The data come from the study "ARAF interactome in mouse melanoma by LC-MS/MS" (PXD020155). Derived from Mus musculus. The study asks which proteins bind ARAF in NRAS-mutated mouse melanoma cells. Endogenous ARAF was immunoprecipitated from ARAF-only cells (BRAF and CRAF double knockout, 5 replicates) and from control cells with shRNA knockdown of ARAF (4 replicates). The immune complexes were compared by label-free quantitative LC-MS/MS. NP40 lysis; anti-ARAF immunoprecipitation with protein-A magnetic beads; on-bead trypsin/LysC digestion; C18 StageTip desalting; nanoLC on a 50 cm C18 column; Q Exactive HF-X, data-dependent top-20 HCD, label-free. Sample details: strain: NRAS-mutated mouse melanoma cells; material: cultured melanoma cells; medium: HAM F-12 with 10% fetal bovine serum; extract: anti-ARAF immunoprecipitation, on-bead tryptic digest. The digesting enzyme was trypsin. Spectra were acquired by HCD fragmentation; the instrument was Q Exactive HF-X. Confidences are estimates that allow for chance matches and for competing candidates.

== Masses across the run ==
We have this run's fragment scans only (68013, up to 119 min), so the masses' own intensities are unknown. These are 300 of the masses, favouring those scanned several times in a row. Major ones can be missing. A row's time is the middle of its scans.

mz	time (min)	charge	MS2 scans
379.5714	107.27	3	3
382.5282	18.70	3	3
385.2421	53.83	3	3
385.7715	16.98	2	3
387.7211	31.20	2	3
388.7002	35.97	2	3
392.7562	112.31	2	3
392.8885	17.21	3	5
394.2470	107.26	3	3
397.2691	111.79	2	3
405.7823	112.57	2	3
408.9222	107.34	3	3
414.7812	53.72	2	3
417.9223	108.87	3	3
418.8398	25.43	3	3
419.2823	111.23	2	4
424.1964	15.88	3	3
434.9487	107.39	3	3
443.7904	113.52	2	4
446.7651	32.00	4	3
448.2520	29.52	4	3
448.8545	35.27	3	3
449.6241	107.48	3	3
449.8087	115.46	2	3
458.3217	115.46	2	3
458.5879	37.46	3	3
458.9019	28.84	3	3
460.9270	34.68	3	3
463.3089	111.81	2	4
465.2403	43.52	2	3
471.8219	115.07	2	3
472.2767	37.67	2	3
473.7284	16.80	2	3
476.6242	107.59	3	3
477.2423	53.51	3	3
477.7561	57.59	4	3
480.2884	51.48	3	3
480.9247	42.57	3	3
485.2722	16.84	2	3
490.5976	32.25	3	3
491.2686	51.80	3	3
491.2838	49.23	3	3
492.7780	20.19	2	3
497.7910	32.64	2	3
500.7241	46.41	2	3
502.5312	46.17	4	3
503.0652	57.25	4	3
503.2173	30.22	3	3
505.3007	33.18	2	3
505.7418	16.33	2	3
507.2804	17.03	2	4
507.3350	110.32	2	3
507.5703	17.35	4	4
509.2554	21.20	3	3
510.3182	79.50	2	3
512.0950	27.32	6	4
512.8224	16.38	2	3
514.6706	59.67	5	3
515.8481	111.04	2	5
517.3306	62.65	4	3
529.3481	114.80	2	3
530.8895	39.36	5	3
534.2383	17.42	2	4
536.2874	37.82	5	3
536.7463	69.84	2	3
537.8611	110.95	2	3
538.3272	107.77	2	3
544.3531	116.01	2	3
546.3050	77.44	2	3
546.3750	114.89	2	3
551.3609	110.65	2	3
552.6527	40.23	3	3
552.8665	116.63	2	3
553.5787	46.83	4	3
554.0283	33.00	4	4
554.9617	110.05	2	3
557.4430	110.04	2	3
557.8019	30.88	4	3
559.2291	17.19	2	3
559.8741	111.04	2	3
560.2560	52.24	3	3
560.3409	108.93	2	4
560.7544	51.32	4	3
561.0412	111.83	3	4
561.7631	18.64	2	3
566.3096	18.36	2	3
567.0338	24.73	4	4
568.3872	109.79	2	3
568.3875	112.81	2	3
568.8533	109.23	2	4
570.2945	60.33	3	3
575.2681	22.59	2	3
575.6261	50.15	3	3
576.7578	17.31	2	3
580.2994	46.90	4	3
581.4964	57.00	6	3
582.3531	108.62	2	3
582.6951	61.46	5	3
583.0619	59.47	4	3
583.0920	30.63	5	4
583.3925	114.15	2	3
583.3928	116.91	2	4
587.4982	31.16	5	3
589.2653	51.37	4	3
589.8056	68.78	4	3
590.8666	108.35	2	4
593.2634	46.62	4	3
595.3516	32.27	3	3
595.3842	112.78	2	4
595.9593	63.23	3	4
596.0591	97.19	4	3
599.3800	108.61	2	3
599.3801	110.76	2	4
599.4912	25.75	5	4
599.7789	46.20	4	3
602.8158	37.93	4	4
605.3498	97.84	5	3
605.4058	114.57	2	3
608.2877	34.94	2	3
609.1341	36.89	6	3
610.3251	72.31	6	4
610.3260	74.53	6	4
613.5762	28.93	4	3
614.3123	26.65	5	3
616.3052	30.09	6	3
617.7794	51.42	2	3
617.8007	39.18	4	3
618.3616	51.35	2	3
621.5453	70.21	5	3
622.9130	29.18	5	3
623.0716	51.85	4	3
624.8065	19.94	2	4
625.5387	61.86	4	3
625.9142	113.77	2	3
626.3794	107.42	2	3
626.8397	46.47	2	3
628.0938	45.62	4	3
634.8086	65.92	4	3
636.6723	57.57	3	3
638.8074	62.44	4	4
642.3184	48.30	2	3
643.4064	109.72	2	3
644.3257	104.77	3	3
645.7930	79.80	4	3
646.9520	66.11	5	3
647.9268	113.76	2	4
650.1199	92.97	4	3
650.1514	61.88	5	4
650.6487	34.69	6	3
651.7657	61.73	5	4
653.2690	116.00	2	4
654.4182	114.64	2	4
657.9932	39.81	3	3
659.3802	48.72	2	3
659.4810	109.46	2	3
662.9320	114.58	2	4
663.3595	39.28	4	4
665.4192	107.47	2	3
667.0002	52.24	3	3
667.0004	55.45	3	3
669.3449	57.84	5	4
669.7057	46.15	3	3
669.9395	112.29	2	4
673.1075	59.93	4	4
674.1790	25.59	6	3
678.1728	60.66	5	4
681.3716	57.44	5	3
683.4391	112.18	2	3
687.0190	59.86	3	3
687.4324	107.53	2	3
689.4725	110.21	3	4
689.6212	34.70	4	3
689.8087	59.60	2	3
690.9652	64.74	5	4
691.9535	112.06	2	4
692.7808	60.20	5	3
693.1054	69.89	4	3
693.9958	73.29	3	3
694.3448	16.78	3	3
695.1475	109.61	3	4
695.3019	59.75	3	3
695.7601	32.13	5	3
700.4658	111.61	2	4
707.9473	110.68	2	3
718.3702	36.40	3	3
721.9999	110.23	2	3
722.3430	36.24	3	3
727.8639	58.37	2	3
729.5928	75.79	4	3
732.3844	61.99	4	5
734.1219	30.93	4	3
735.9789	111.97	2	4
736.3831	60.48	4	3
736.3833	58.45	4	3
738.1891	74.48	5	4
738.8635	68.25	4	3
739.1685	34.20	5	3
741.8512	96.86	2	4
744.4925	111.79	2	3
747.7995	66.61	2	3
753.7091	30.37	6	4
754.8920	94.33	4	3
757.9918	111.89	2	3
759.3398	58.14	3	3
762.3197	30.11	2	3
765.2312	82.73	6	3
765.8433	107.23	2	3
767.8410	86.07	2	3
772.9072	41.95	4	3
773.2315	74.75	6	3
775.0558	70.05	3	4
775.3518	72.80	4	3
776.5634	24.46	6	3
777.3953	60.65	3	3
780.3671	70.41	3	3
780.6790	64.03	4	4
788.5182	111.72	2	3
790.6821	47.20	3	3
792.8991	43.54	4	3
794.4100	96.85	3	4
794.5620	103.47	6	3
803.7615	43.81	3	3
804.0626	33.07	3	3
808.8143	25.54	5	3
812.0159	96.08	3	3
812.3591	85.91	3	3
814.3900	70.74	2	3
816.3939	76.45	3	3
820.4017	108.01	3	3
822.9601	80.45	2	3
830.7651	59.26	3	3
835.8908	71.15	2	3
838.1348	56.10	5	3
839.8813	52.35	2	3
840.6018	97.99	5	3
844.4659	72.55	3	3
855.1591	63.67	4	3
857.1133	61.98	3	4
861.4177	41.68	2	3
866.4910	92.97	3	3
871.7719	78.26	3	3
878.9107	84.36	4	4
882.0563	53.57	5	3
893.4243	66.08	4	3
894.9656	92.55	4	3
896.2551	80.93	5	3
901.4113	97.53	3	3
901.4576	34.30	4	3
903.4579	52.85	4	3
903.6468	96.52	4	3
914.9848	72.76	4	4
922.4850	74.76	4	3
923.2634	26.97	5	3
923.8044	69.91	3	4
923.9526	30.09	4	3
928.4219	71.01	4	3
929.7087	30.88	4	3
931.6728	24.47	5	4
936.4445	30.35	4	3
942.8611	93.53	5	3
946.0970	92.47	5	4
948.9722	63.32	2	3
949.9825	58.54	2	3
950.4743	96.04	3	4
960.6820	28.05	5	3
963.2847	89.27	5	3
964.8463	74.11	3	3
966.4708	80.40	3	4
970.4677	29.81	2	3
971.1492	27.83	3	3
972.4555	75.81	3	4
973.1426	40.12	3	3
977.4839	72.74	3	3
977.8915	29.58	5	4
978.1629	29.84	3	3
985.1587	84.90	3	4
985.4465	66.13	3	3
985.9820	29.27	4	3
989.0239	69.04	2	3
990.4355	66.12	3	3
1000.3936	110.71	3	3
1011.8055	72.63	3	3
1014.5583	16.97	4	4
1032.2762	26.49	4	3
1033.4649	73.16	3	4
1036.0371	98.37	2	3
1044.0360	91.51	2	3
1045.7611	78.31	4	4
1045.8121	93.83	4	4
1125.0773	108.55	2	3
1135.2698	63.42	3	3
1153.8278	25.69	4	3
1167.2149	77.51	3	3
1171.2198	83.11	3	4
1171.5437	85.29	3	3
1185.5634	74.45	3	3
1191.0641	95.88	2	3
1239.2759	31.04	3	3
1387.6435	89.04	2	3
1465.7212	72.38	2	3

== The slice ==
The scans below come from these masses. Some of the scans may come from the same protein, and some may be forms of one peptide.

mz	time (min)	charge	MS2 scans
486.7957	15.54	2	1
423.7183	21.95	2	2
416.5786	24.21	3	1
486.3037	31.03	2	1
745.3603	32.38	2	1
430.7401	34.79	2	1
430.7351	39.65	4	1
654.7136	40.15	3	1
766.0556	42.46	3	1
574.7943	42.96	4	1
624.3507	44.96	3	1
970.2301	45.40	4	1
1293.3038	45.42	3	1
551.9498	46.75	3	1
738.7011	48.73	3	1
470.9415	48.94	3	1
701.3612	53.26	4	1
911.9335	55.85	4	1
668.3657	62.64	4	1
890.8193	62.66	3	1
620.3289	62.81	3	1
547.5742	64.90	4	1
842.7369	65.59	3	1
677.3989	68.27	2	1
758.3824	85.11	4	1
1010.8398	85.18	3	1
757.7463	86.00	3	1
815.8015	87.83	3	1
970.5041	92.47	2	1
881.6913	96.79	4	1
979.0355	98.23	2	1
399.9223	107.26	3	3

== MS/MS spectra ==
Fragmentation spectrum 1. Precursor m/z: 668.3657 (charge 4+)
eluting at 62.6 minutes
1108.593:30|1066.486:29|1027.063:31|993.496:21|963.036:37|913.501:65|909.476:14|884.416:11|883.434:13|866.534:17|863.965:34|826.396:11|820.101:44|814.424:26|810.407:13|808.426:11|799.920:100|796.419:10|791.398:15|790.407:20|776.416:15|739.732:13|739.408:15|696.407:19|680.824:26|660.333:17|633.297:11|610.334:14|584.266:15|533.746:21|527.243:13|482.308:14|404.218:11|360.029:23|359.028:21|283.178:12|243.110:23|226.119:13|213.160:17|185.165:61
Ions assigned: {"a2": 185.17, "b2": 213.16, "int NQ": 243.11, "y13++": 799.92, "y20+++": 820.10, "y14++": 863.97, "y15++": 913.50, "y16++": 963.04, "y17++": 1027.06, "y18++": 1108.59}
Candidate peptides:
1. VINQYQVVKPPADRTAYLLYYR: 0.90

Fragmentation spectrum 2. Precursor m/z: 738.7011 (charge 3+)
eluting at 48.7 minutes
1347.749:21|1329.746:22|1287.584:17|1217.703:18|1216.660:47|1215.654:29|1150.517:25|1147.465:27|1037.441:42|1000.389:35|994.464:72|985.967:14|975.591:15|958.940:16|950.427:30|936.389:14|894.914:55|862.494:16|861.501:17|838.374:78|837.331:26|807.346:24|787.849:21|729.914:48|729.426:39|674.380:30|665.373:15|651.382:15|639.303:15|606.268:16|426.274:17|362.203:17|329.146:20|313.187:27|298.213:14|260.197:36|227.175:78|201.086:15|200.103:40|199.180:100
Ions assigned: {"a2": 199.18, "int AQ": 200.10, "b2": 227.18, "b3": 298.21, "int LAQ": 313.19, "y3": 362.20, "b4": 426.27, "y14++": 787.85, "y7": 807.35, "y15++": 838.37, "y16++": 894.91, "y8": 936.39, "y17-NH3++": 950.43, "y17++": 958.94, "y18++": 994.46, "y9": 1037.44, "y10": 1150.52, "y11": 1287.58}
Candidate peptides:
1. ILAQITGTEHLTESENDNTK: 0.99

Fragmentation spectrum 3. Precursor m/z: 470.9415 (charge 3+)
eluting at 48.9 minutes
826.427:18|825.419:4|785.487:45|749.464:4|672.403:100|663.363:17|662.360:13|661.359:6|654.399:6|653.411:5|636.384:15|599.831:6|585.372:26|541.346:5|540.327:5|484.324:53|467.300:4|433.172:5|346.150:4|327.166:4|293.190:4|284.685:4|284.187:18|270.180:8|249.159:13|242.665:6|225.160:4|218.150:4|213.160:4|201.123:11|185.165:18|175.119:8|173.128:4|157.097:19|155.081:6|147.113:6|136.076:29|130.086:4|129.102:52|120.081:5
Ions assigned: {"y1-H2O": 129.10, "y1-NH3": 130.09, "Y immonium": 136.08, "y1": 147.11, "a2": 185.17, "b2": 213.16, "b3": 270.18, "y5": 540.33, "y11++": 599.83, "y6-NH3": 636.38, "y6": 653.41, "y7-NH3": 749.46}
Candidate peptides:
1. LVGPYDILAGKHK: 0.90
Probably co-isolated: GVISTPVIR, charge 2, m/z 471.29; its peaks: b2 157.10, y1 175.12, y4 484.32, y5 585.37, y6 672.40, y7 785.49

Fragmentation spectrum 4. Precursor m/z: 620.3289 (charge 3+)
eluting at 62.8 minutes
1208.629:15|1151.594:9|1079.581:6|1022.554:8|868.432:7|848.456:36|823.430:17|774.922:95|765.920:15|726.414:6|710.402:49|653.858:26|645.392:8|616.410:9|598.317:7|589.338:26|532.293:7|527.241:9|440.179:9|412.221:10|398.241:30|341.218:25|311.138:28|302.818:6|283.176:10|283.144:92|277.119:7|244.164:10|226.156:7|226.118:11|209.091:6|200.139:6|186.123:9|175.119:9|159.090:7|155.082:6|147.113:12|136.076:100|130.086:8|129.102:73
Ions assigned: {"y1-H2O": 129.10, "y1-NH3": 130.09, "Y immonium": 136.08, "y1": 147.11, "int GP": 155.08, "int PQ": 226.12, "y2-H2O": 226.16, "y2": 244.16, "int FE": 277.12, "a2": 283.14, "b2": 311.14, "y3": 341.22, "y4": 398.24, "y8++": 412.22, "b3": 440.18, "y11++": 589.34, "y6": 598.32, "y12++": 653.86, "y13++": 710.40, "y14-H2O++": 765.92, "y14++": 774.92, "y8": 823.43, "y15++": 848.46}
Candidate peptides:
1. YFELEVRVPQAEGPPK: 0.99

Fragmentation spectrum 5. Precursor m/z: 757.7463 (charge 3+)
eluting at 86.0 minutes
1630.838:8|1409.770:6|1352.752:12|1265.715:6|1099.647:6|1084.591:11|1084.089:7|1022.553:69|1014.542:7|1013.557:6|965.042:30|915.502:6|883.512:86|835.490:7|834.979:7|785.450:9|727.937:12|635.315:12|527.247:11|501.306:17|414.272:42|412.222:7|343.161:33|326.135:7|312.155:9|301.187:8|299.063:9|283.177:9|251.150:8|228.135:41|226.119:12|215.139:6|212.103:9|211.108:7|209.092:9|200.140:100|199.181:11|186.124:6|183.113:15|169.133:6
Ions assigned: {"a2": 200.14, "b2-NH3": 211.11, "b2": 228.14, "y5++": 251.15, "int PVD": 312.16, "b3-NH3": 326.14, "b3": 343.16, "y4": 414.27, "y5": 501.31, "y13++": 727.94, "y14++": 785.45, "y15++": 834.98, "y16++": 883.51, "y17++": 965.04, "y18-H2O++": 1013.56, "y18++": 1022.55, "y10": 1099.65}
Candidate peptides:
1. NIDYPVDLEISRELLSPGIK: 0.90

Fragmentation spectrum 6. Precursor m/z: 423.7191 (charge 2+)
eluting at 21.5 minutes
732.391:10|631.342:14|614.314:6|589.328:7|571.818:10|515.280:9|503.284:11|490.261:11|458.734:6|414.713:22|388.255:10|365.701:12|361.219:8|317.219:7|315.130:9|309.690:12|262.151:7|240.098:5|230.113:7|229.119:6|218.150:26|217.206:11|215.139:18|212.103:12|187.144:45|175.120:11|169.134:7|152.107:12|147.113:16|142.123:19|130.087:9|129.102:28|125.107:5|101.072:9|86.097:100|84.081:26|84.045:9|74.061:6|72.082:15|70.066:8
Ions assigned: {"V immonium": 72.08, "E-H2O immonium": 84.05, "a1": 101.07, "y1": 175.12, "a2": 230.11, "b2-H2O": 240.10, "y2": 262.15, "y3": 361.22, "p-H2O++": 414.71, "y4": 490.26, "y5": 589.33}
Candidate peptides:
1. QEVEVSR: 0.99
Probably co-isolated: LTQDAVAK, charge 2, m/z 423.24; its peaks: y1 147.11, b2 215.14, y2 218.15, y3 317.22, y4 388.26, y5 503.28, y6 631.34, y7 732.39

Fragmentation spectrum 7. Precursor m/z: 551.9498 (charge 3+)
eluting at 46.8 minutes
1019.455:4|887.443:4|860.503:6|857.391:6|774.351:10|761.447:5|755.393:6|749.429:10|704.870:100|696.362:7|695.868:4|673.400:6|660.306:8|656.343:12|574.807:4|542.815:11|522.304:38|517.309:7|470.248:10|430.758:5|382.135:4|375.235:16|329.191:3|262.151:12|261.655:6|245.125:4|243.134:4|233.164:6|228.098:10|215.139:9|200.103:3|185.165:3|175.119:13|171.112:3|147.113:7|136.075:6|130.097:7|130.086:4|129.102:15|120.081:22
Ions assigned: {"F immonium": 120.08, "Y immonium": 136.08, "int GI": 171.11, "y1": 175.12, "b3-H2O": 228.10, "y2-NH3": 245.13, "y4++": 261.66, "y2": 262.15, "y3": 375.24, "y13+++": 470.25, "y4": 522.30, "y11++": 574.81, "y12++": 656.34, "int PYRAGD": 660.31, "y13-H2O++": 695.87, "y13-NH3++": 696.36, "y13++": 704.87, "y7": 749.43, "y14++": 755.39, "b11": 1019.46}
Candidate peptides:
1. GSTPYRAGDGGIFISR: 0.99

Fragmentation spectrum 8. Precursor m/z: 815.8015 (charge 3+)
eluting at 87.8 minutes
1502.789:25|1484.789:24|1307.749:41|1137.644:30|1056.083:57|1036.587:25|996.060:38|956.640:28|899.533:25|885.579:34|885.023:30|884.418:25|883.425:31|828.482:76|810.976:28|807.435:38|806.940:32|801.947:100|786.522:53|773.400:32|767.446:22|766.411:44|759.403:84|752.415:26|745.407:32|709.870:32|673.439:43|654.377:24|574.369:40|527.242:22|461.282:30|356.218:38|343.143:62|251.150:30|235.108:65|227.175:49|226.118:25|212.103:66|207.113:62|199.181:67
Ions assigned: {"a2": 199.18, "b2": 227.18, "b3": 356.22, "y12++": 654.38, "y14++": 767.45, "b7-H2O": 807.44, "y15++": 810.98, "y7": 828.48, "y8": 899.53, "y18++": 996.06, "y9": 1036.59, "y10": 1137.64, "y12": 1307.75}
Candidate peptides:
1. LLEVNQQSLLGLTHAEAVQLLR: 0.90

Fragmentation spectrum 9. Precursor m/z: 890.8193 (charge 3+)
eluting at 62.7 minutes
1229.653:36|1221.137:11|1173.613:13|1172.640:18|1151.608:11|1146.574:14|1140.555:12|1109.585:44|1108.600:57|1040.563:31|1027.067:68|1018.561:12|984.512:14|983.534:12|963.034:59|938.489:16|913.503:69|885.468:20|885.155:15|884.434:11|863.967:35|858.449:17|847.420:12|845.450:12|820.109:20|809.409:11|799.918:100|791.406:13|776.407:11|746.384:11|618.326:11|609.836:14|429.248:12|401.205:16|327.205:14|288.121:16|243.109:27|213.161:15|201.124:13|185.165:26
Same neutral mass as scan 1, in a different charge state and at about the same time. The peaks in common include scan 1's b2, y13++, y14++, y15++, y16++, y17++ and y18++.
Ions assigned: {"a2": 185.17, "b2": 213.16, "int NQ": 243.11, "b3": 327.21, "y9++": 609.84, "b5": 618.33, "b6": 746.38, "y13-NH3++": 791.41, "y13++": 799.92, "b7": 845.45, "y14++": 863.97, "p-NH3+++": 885.16, "y15++": 913.50, "y16++": 963.03, "y17-NH3++": 1018.56, "y17++": 1027.07, "y18++": 1108.60, "y19++": 1172.64, "y20-NH3++": 1221.14, "y20++": 1229.65}
Candidate peptides:
1. VINQYQVVKPPADRTAYLLYYR: 0.90

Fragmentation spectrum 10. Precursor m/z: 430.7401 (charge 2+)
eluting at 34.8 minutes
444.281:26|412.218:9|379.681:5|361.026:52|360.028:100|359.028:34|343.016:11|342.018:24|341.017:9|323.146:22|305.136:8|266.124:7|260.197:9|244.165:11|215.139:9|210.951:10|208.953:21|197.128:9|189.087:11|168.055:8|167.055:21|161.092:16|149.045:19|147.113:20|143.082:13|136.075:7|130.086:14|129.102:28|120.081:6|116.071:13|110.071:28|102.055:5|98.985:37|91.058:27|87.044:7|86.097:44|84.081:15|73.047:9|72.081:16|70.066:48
Ions assigned: {"P immonium": 70.07, "K-NH3 immonium": 84.08, "L/I immonium": 86.10, "y1-H2O": 129.10, "y1-NH3": 130.09, "y1": 147.11, "a2": 161.09, "b2": 189.09, "y2": 260.20, "y4": 444.28}
Candidate peptides:
1. STLDPSLK: 0.80

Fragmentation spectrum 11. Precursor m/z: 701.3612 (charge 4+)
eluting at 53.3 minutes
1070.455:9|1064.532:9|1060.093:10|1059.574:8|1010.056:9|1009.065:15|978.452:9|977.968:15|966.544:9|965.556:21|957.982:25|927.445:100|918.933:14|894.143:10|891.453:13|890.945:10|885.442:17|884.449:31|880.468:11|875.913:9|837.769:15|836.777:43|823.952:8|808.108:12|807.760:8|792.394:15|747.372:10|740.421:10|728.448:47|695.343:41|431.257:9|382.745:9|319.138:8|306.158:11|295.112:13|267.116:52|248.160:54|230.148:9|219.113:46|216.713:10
Ions assigned: {"a2": 267.12, "b2": 295.11, "y6": 728.45, "y19+++": 740.42, "y21+++": 807.76, "y22+++": 836.78, "y23+++": 880.47, "y16++": 965.56, "y17++": 1009.07, "y18++": 1059.57}
Candidate peptides:
1. YMSSDTTSPELREHLAQKPVFLPR: 0.90

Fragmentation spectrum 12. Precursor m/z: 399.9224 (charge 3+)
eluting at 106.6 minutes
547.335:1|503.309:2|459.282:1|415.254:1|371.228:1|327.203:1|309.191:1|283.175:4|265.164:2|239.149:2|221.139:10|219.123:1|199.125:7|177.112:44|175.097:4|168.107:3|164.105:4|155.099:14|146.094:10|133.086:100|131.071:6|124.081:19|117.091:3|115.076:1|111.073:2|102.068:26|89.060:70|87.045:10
Ions assigned: -
Candidate peptides: no confident match

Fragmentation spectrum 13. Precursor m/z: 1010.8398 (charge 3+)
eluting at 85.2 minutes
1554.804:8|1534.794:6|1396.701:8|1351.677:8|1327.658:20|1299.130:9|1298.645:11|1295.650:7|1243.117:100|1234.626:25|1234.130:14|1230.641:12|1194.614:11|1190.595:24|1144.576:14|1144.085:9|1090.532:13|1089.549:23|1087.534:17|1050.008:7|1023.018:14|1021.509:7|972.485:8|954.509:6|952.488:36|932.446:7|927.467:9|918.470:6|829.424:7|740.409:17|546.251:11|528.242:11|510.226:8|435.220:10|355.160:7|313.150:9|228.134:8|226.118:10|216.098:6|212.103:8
Ions assigned: {"int SQ": 216.10, "b3-H2O": 226.12, "b4-H2O": 313.15, "b6-H2O": 528.24, "b6": 546.25, "y6": 740.41, "y8": 952.49, "y16++": 972.49, "y17++": 1023.02, "b11": 1087.53, "y9": 1089.55, "y19++": 1144.09, "y10": 1190.60, "y20++": 1194.61, "y21-H2O++": 1234.13, "y21-NH3++": 1234.63, "y21++": 1243.12, "y22-NH3++": 1298.65, "y11": 1327.66}
Candidate peptides:
1. VGSSSQPTLETFQDLLHTHPDAFYLAR: 0.90

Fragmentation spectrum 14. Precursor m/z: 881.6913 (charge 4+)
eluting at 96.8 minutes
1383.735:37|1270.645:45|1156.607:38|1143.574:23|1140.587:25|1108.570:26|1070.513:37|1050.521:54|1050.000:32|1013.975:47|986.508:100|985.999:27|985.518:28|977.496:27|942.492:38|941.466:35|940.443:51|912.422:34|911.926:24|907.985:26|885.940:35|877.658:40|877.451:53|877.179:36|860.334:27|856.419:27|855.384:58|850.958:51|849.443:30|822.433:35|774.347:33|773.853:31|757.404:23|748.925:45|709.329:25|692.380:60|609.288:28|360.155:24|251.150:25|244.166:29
Ions assigned: {"int LH": 251.15, "b11++": 609.29, "y12++": 692.38, "b13++": 709.33, "y13++": 748.93, "b14++": 773.85, "y14++": 822.43, "y7": 849.44, "y15++": 850.96, "b15++": 855.38, "p-NH3++++": 877.18, "b16++": 911.93, "b16++ M+1": 912.42, "b17++": 940.44, "y8": 986.51, "b18++": 1013.98, "b19++": 1070.51, "y10": 1156.61, "y11": 1270.65, "y12": 1383.74}
Candidate peptides:
1. SSLSEKGRQEDAEEYLGFILNGLHEEMLSLK with an M+1 precursor: 0.90

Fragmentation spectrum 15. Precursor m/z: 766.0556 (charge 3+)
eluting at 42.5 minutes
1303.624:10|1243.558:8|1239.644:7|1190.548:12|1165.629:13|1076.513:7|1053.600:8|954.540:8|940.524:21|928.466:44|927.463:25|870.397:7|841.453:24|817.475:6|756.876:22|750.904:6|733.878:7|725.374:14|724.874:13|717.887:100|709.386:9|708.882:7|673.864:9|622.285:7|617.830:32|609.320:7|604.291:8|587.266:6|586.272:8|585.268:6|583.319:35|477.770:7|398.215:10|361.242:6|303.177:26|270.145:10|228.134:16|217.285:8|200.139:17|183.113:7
Ions assigned: {"y3": 398.22, "b12++": 622.29, "y8": 841.45, "b8": 870.40, "y9": 940.52, "y10": 1053.60, "b12": 1243.56}
Candidate peptides:
1. ALQHM[+15.9949]AAMSSAQIVSATAIHNK: 0.35
2. ALQHMAAM[+15.9949]SSAQIVSATAIHNK: 0.25

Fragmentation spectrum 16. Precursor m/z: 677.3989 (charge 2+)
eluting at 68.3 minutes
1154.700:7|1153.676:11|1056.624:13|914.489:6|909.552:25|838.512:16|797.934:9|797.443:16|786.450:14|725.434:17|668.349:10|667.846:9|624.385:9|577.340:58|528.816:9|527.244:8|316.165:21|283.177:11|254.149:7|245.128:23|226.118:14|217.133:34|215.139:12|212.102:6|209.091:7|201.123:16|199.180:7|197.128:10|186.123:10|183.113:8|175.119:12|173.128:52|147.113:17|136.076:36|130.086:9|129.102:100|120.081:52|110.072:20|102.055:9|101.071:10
Ions assigned: {"H immonium": 110.07, "F immonium": 120.08, "y1-H2O": 129.10, "y1-NH3": 130.09, "y1": 147.11, "a2": 173.13, "b2-H2O": 183.11, "int LT-H2O": 197.13, "b2": 201.12, "int LT": 215.14, "int PF-CO": 217.13, "int PF": 245.13, "int PFA": 316.17, "y9++": 528.82, "y10++": 577.34, "y5": 624.39, "y6": 725.43, "y7": 838.51, "y8": 909.55, "y9": 1056.62, "y10": 1153.68}
Candidate peptides:
1. SLPFALTHLNLK: 0.99

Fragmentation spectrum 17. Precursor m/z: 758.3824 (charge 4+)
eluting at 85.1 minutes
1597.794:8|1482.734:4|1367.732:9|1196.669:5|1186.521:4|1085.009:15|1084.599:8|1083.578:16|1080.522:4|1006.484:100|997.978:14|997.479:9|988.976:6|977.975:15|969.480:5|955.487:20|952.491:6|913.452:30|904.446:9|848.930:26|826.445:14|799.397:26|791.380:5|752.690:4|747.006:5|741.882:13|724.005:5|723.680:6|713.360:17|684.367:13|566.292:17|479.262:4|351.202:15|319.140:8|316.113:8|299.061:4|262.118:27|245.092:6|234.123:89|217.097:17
Ions assigned: {"y8": 952.49}
Candidate peptides:
1. VGSSSQPTLETFQDLLHTHPDAFYLAR: 0.60
Probably co-isolated: NFGEEVDDGNLKELFSQFGK, charge 3, m/z 758.36; its peaks: b2 262.12, b3 319.14, y3 351.20, y4 479.26, y5 566.29, y6 713.36, y7 826.45, y8 955.49, y9 1083.58, y10 1196.67, y12 1367.73, y14 1597.79

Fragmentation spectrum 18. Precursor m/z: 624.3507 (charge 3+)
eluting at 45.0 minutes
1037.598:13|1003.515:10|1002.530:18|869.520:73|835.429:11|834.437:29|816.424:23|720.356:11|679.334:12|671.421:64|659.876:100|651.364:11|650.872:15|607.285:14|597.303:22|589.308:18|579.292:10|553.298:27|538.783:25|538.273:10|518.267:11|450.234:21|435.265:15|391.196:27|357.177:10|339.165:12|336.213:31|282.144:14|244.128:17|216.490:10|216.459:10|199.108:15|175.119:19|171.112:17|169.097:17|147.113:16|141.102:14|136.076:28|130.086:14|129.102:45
Ions assigned: {"a2": 141.10, "b2": 169.10, "int GL": 171.11, "y1": 175.12, "int TP": 199.11, "int PPS": 282.14, "y6++": 336.21, "b4-H2O": 339.17, "b4": 357.18, "y8++": 435.27, "int PPSPA": 450.23, "b6": 553.30, "y13-H2O++": 650.87, "y13-NH3++": 651.36, "y13++": 659.88, "y6": 671.42, "b9-H2O": 816.42, "b9": 834.44, "y8": 869.52, "b11": 1002.53}
Candidate peptides:
1. APSTPVPPSPAPTPGLTKR: 0.90

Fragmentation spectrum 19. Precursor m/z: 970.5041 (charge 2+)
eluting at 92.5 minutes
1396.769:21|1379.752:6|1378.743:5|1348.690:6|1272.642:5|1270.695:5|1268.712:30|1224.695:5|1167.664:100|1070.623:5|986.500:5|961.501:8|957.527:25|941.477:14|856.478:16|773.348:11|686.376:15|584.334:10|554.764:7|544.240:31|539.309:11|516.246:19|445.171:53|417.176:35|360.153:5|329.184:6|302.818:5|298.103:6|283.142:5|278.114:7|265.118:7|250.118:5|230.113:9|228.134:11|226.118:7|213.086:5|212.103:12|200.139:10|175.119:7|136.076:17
Ions assigned: {"y1": 175.12, "int VQ-CO": 200.14, "int QT-H2O": 212.10, "int VQ": 228.13, "int QT": 230.11, "b3": 298.10, "int VQT": 329.18, "a4": 417.18, "b4": 445.17, "a5": 516.25, "y5": 539.31, "b5": 544.24, "y11++": 584.33, "y6": 686.38, "b7": 773.35, "y8": 856.48, "y9": 957.53, "p-H2O++": 961.50, "y11": 1167.66, "y12": 1268.71, "y13-NH3": 1379.75, "y13": 1396.77}
Candidate peptides:
1. [-17.0265]-QADFVQTPITGIFGGHIR: 0.99

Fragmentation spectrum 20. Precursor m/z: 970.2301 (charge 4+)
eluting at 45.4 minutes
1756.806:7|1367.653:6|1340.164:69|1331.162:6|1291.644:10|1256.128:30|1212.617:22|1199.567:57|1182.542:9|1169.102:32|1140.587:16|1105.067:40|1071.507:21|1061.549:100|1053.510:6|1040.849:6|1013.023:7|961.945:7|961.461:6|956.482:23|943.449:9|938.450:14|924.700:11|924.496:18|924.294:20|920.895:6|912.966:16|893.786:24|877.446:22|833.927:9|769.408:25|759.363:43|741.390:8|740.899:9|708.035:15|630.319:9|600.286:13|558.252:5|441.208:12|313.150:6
Ions assigned: {"int PSQ": 313.15, "int PSQQ": 441.21, "b11++": 600.29, "b6": 630.32, "y22+++": 708.04, "y15++": 740.90, "b7": 759.36, "y16++": 769.41, "y17++": 833.93, "y18++": 877.45, "y29+++": 893.79, "y19++": 912.97, "b9": 943.45, "y20++": 956.48, "y21++": 1013.02, "y22++": 1061.55, "b10": 1071.51, "y23++": 1105.07, "y24++": 1140.59, "y25++": 1169.10, "b11-NH3": 1182.54, "b11": 1199.57, "y26++": 1212.62, "y27++": 1256.13, "y28++": 1291.64, "y29-H2O++": 1331.16, "y29++": 1340.16, "b13": 1367.65, "b18": 1756.81}
Candidate peptides:
1. KANSTQEPSQQPASSGASPLSASEGPESPGSSRPAVAGLR: 0.90

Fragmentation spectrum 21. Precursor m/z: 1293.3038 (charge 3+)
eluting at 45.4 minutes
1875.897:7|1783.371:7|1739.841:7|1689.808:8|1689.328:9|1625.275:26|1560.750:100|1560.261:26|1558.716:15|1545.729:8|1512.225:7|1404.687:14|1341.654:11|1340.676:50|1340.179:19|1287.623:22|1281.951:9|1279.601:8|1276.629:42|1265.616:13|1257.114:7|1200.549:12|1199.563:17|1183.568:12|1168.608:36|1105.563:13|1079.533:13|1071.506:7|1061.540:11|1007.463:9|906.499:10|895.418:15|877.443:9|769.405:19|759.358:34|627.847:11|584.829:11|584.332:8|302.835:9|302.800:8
Same neutral mass as scan 20, in a different charge state and at about the same time. Recurring here: that scan's b7, b10, b11, y16++, y18++, y22++ and y29++.
Ions assigned: {"y12++": 584.33, "y12++ M+1": 584.83, "y13++": 627.85, "b7": 759.36, "y16++": 769.41, "y18++": 877.44, "y22++": 1061.54, "b10": 1071.51, "b11": 1199.56, "b12-NH3": 1279.60, "p-NH3+++": 1287.62, "y29++": 1340.18, "y29++ M+1": 1340.68, "y33++": 1560.26}
Candidate peptides:
1. KANSTQEPSQQPASSGASPLSASEGPESPGSSRPAVAGLR: 0.60

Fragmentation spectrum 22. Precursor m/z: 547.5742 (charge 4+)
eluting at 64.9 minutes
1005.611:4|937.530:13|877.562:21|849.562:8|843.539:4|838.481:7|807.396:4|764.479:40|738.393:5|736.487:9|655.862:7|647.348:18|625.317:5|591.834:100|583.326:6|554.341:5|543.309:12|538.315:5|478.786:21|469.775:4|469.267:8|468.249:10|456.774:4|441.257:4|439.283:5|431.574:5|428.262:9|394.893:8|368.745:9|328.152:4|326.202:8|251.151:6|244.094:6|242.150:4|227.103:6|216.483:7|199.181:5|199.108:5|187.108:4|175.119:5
Ions assigned: {"y1": 175.12, "int VS": 187.11, "int TP": 199.11, "int PE": 227.10, "int LQ": 242.15, "b7++": 326.20, "int PET": 328.15, "y10+++": 394.89, "y7++": 428.26, "b9++": 439.28, "b5": 441.26, "int LQPE": 468.25, "y8-H2O++": 469.78, "y8++": 478.79, "y9++": 543.31, "b6": 554.34, "y10-NH3++": 583.33, "y10++": 591.83, "y11-NH3++": 647.35, "y11++": 655.86, "a8": 736.49, "b8": 764.48, "a9": 849.56, "b9": 877.56}
Candidate peptides:
1. GGGLRLPLLQPETPVSLRQR: 0.99

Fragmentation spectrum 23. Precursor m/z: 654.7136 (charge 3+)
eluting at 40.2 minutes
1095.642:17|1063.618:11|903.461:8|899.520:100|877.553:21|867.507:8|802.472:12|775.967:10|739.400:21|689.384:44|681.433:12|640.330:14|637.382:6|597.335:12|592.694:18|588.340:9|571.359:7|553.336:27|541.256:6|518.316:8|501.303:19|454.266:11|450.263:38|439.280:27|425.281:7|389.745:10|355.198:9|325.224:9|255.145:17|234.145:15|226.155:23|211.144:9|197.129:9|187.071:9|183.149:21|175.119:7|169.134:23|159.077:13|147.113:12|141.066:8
Ions assigned: {"y1": 147.11, "a2": 159.08, "int PV-CO": 169.13, "int PI-CO": 183.15, "b2": 187.07, "int PV": 197.13, "int PI": 211.14, "int PK": 226.16, "y2": 234.15, "int VKP": 325.22, "int EPK": 355.20, "y9++": 450.26, "int PKEV": 454.27, "y5": 501.30, "b5": 541.26, "int PKEVV": 553.34, "y6": 588.34, "y17+++": 592.69, "b12++": 637.38, "b6": 640.33, "int PKEVVK": 681.43, "y7": 689.38, "b7": 739.40, "y15++": 775.97, "y8": 802.47, "y9": 899.52, "b10": 1063.62, "y11": 1095.64}
Candidate peptides:
1. GEPKEVVKPVPITSPAVSK: 0.99

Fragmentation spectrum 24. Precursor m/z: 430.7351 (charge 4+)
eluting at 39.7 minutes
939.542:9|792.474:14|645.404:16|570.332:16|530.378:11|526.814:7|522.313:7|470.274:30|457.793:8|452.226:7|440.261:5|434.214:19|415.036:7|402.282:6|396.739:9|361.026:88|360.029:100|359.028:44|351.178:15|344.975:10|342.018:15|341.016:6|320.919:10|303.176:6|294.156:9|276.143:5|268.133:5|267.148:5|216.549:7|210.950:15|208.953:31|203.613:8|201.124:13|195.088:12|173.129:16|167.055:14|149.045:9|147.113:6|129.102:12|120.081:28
Ions assigned: {"F immonium": 120.08, "y1-H2O": 129.10, "y1": 147.11, "b2": 195.09, "b3-H2O": 276.14, "b3": 294.16, "b4": 351.18, "y6++": 396.74, "y3": 402.28, "b5-H2O": 434.21, "b5": 452.23, "y7++": 470.27, "y8++": 526.81, "y4": 530.38, "y9++": 570.33, "y5": 645.40, "y6": 792.47, "y7": 939.54}
Candidate peptides:
1. HGVGTESLFFDKVRK: 0.99

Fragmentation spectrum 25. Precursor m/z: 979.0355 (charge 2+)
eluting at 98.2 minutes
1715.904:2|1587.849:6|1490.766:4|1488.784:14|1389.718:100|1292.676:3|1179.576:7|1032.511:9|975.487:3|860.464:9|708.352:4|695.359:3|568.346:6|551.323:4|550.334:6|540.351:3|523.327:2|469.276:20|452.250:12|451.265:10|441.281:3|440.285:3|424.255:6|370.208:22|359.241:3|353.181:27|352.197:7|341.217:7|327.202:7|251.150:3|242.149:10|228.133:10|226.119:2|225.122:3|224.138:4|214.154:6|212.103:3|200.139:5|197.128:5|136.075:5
Ions assigned: {"int VP": 197.13, "int QV-CO": 200.14, "a2": 214.15, "b2-H2O": 224.14, "b2-NH3": 225.12, "int QV": 228.13, "b2": 242.15, "int QVV": 327.20, "int LQV": 341.22, "b3-H2O": 352.20, "b3-NH3": 353.18, "y3": 359.24, "b3": 370.21, "int QVVP": 424.26, "int LQVV": 440.29, "a4": 441.28, "b4-H2O": 451.27, "b4-NH3": 452.25, "b4": 469.28, "a5": 540.35, "b5-H2O": 550.33, "b5-NH3": 551.32, "b5": 568.35, "y12++": 695.36, "y7": 860.46, "y8": 975.49, "y9": 1032.51, "y10": 1179.58, "y11": 1292.68, "y12": 1389.72, "y13": 1488.78, "y14": 1587.85, "y15": 1715.90}
Candidate peptides:
1. QLQVVPLFGDMQIELAR: 0.99

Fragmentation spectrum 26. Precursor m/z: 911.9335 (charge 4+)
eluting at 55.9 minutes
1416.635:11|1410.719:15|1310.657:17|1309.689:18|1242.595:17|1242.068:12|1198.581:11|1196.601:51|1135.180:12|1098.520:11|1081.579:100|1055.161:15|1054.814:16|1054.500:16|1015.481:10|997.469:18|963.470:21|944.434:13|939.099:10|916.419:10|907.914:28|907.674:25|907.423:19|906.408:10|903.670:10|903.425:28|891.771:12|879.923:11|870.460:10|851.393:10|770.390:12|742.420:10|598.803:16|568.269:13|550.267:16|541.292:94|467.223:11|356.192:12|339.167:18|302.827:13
Ions assigned: {"b3-NH3": 339.17, "b3": 356.19, "b4-NH3": 467.22, "y8++": 541.29, "b5-NH3": 568.27, "y9++": 598.80, "y5": 742.42, "y12++": 770.39, "b17-H2O++": 851.39, "b18-H2O++": 879.92, "p-H2O++++": 907.42, "p-NH3++++": 907.67, "y25+++": 944.43, "y16++": 963.47, "y29+++": 1054.50, "y8": 1081.58, "y19++": 1098.52, "y31+++": 1135.18, "y9": 1196.60, "y22++": 1242.07, "y10": 1309.69, "y11": 1410.72}
Candidate peptides:
1. QLNQTASAPNHTADNGVGAEEETLDPNQYYKIR: 0.90

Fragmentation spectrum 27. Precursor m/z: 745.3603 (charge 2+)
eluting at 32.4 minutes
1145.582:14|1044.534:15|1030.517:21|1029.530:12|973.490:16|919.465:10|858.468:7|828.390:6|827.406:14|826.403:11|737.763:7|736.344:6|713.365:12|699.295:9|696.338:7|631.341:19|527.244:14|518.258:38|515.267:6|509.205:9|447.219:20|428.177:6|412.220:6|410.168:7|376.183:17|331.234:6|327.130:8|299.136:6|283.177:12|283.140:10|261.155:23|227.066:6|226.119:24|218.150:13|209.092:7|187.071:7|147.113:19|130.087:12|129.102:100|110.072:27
Ions assigned: -
Candidate peptides: unknown

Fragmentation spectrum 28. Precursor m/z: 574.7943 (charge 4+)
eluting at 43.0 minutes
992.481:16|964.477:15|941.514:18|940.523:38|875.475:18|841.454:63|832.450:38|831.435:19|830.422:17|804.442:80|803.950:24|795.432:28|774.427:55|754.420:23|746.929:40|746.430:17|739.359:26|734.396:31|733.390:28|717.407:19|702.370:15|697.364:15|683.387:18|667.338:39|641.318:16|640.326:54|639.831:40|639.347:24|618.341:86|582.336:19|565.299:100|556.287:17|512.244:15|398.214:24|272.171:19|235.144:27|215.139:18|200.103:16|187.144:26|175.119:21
Ions assigned: {"y3": 398.21, "y5": 582.34, "y12-NH3++": 618.34, "y6": 683.39, "b7": 739.36, "y7": 754.42, "y8": 841.45, "y9": 940.52, "y19++": 992.48}
Candidate peptides:
1. ALQHM[+15.9949]AAMSSAQIVSATAIHNK: 0.85

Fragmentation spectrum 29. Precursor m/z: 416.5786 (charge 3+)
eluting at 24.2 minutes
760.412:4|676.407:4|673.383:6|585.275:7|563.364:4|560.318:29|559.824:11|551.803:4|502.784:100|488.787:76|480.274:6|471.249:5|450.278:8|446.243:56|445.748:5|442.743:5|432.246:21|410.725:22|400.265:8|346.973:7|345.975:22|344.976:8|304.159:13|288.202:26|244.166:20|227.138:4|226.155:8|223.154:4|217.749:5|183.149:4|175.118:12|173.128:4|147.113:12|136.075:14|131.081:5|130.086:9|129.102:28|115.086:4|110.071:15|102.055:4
Ions assigned: {"y1-H2O": 129.10, "y1-NH3": 130.09, "Y immonium": 136.08, "y1": 147.11, "y2-H2O": 226.16, "y2-NH3": 227.14, "y2": 244.17, "b7++": 410.73, "b8++": 446.24, "b9++": 502.78}
Candidate peptides:
1. RLGSSYRALPK: 0.70
2. RIGSSYRALPK: 0.20

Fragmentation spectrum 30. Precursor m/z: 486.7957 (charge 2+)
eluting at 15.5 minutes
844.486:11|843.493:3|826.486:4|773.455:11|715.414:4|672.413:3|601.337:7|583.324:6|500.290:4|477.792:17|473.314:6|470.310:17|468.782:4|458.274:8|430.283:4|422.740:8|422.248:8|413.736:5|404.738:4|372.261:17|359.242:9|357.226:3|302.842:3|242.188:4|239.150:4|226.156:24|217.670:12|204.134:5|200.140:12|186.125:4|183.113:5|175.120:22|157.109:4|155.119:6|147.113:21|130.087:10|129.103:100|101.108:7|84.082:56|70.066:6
Ions assigned: {"P immonium": 70.07, "K-NH3 immonium": 84.08, "a1": 101.11, "y1-H2O": 129.10, "y1-NH3": 130.09, "y1": 147.11, "b2-NH3": 183.11, "b2": 200.14, "y3": 372.26, "b9-H2O++": 404.74, "b9++": 413.74, "y9++": 422.74, "y4": 473.31, "p-H2O++": 477.79, "b6": 500.29, "b7-H2O": 583.32, "b7": 601.34, "y7": 672.41, "y8": 773.46, "b9": 826.49, "y9": 844.49}
Candidate peptides:
1. KATGAATPKK: 0.99

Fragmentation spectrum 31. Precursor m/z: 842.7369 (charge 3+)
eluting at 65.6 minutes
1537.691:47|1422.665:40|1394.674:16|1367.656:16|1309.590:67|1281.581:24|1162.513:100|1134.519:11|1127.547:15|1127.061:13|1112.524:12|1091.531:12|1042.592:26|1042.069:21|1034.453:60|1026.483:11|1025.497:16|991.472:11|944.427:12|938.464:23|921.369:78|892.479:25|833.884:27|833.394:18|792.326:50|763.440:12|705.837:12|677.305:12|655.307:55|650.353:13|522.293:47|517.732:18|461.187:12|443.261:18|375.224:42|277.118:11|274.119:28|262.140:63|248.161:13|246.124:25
Ions assigned: {"a2": 246.12, "y2": 248.16, "b2": 274.12, "y8": 938.46, "b8": 944.43, "y18++": 991.47, "y9": 1025.50, "y20++": 1091.53, "y10": 1112.52, "y21++": 1127.06, "y13": 1367.66}
Candidate peptides:
1. SWASLFHDSKPSASSPMAYVETK: 0.90

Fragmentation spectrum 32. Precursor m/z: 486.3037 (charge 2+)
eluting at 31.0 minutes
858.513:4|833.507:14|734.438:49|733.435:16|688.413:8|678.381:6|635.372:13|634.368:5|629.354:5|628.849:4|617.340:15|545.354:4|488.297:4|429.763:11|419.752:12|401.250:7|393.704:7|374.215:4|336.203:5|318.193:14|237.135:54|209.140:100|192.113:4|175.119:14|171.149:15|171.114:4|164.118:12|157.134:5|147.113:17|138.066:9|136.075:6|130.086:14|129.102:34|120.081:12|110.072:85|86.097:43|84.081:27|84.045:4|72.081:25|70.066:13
Ions assigned: {"K-NH3 immonium": 84.08, "L/I immonium": 86.10, "y1-H2O": 129.10, "y1-NH3": 130.09, "y1": 147.11, "b2": 171.11, "y8++": 401.25, "y9++": 429.76, "y5": 488.30, "y7": 688.41, "y9": 858.51}
Candidate peptides:
1. LGISIRGGAK: 0.99
Probably co-isolated: HVVFIAQR, charge 2, m/z 485.29; its peaks: y1 175.12, b2 237.14, b3 336.20, y3 374.22, y5 634.37, y6 733.44

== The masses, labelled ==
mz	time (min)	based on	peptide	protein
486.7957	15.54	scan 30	KATGAATPKK	H1-2 (or a close relative)
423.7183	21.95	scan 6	QEVEVSR	Usp10
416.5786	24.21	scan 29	RLGSSYRALPK (I or L uncertain)	Sin3a (or a close relative)
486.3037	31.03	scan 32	LGISIRGGAK	Scrib
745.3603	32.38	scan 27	unknown	-
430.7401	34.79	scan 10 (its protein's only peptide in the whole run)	STLDPSLK (uncertain)	Ccdc134, if the peptide is right (rests on one peptide)
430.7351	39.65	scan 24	HGVGTESLFFDKVRK	Sin3a
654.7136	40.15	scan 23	GEPKEVVKPVPITSPAVSK	Pdlim5
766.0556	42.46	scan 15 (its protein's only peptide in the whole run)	ALQHM[+15.9949]AAMSSAQIVSATAIHNK (only a guess)	Tead1, if the peptide is right (rests on one peptide)
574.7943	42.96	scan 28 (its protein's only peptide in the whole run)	ALQHM[+15.9949]AAMSSAQIVSATAIHNK	Tead1 (rests on one peptide)
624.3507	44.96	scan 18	APSTPVPPSPAPTPGLTKR	Mcrs1
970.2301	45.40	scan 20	KANSTQEPSQQPASSGASPLSASEGPESPGSSRPAVAGLR	a variant or close relative of Pdlim5
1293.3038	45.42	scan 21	KANSTQEPSQQPASSGASPLSASEGPESPGSSRPAVAGLR (uncertain)	a variant or close relative of Pdlim5, if the peptide is right
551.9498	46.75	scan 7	GSTPYRAGDGGIFISR	Scrib
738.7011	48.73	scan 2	ILAQITGTEHLTESENDNTK	Pdlim5
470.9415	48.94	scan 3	LVGPYDILAGKHK	Hpf1
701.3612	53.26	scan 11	YMSSDTTSPELREHLAQKPVFLPR	Sin3a
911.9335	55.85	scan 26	QLNQTASAPNHTADNGVGAEEETLDPNQYYKIR	Kars1
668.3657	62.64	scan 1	VINQYQVVKPPADRTAYLLYYR	Usp10
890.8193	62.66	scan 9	VINQYQVVKPPADRTAYLLYYR	Usp10
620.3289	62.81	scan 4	YFELEVRVPQAEGPPK	Scrib
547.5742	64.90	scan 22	GGGLRLPLLQPETPVSLRQR	Scrib
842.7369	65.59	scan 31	SWASLFHDSKPSASSPMAYVETK	Usp10
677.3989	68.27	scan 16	SLPFALTHLNLK	Scrib
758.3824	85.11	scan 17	VGSSSQPTLETFQDLLHTHPDAFYLAR (uncertain)	Mcrs1, if the peptide is right
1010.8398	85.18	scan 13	VGSSSQPTLETFQDLLHTHPDAFYLAR	Mcrs1
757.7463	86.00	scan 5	NIDYPVDLEISRELLSPGIK	Usp10
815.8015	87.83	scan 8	LLEVNQQSLLGLTHAEAVQLLR	Scrib
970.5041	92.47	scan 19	[-17.0265]-QADFVQTPITGIFGGHIR	Usp10
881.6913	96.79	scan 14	SSLSEKGRQEDAEEYLGFILNGLHEEMLSLK with an M+1 precursor	Usp10
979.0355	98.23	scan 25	QLQVVPLFGDMQIELAR	Cyfip2 (or a close relative)
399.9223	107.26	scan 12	unknown	-

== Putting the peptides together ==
- Scans 1, 5, 6, 9, 14, 19 and 31: 6 peptides of Ubiquitin carboxyl-terminal hydrolase 10 (Usp10, P52479). These scans cover residues 335-357, 507-537, 588-605, 659-665, 697-716 and 766-787 of its 792 residues.
- Scans 2, 20 and 23: 3 peptides of PDZ and LIM domain protein 5 (Pdlim5, Q8CI51) or of its close relatives. Scan 21 may belong here too.
- Scans 4, 7, 8, 16, 22 and 32: 6 peptides of Protein scribble homolog (Scrib, Q80U72). These scans cover residues 372-383, 827-846, 867-882, 1097-1106, 1143-1164 and 1371-1386 of its 1665 residues.
- Scans 11, 24 and 29: 3 peptides of Paired amphipathic helix protein Sin3a (Sin3a, Q60520). These scans cover residues 459-473, 554-564 and 1106-1129 of its 1274 residues. 1 of the peptides could also come from a close relative.
- Scans 13 and 18: 2 peptides of Microspherule protein 1 (Mcrs1, Q99L90). These scans cover residues 100-118 and 220-246 of its 462 residues. Scan 17 may belong here too.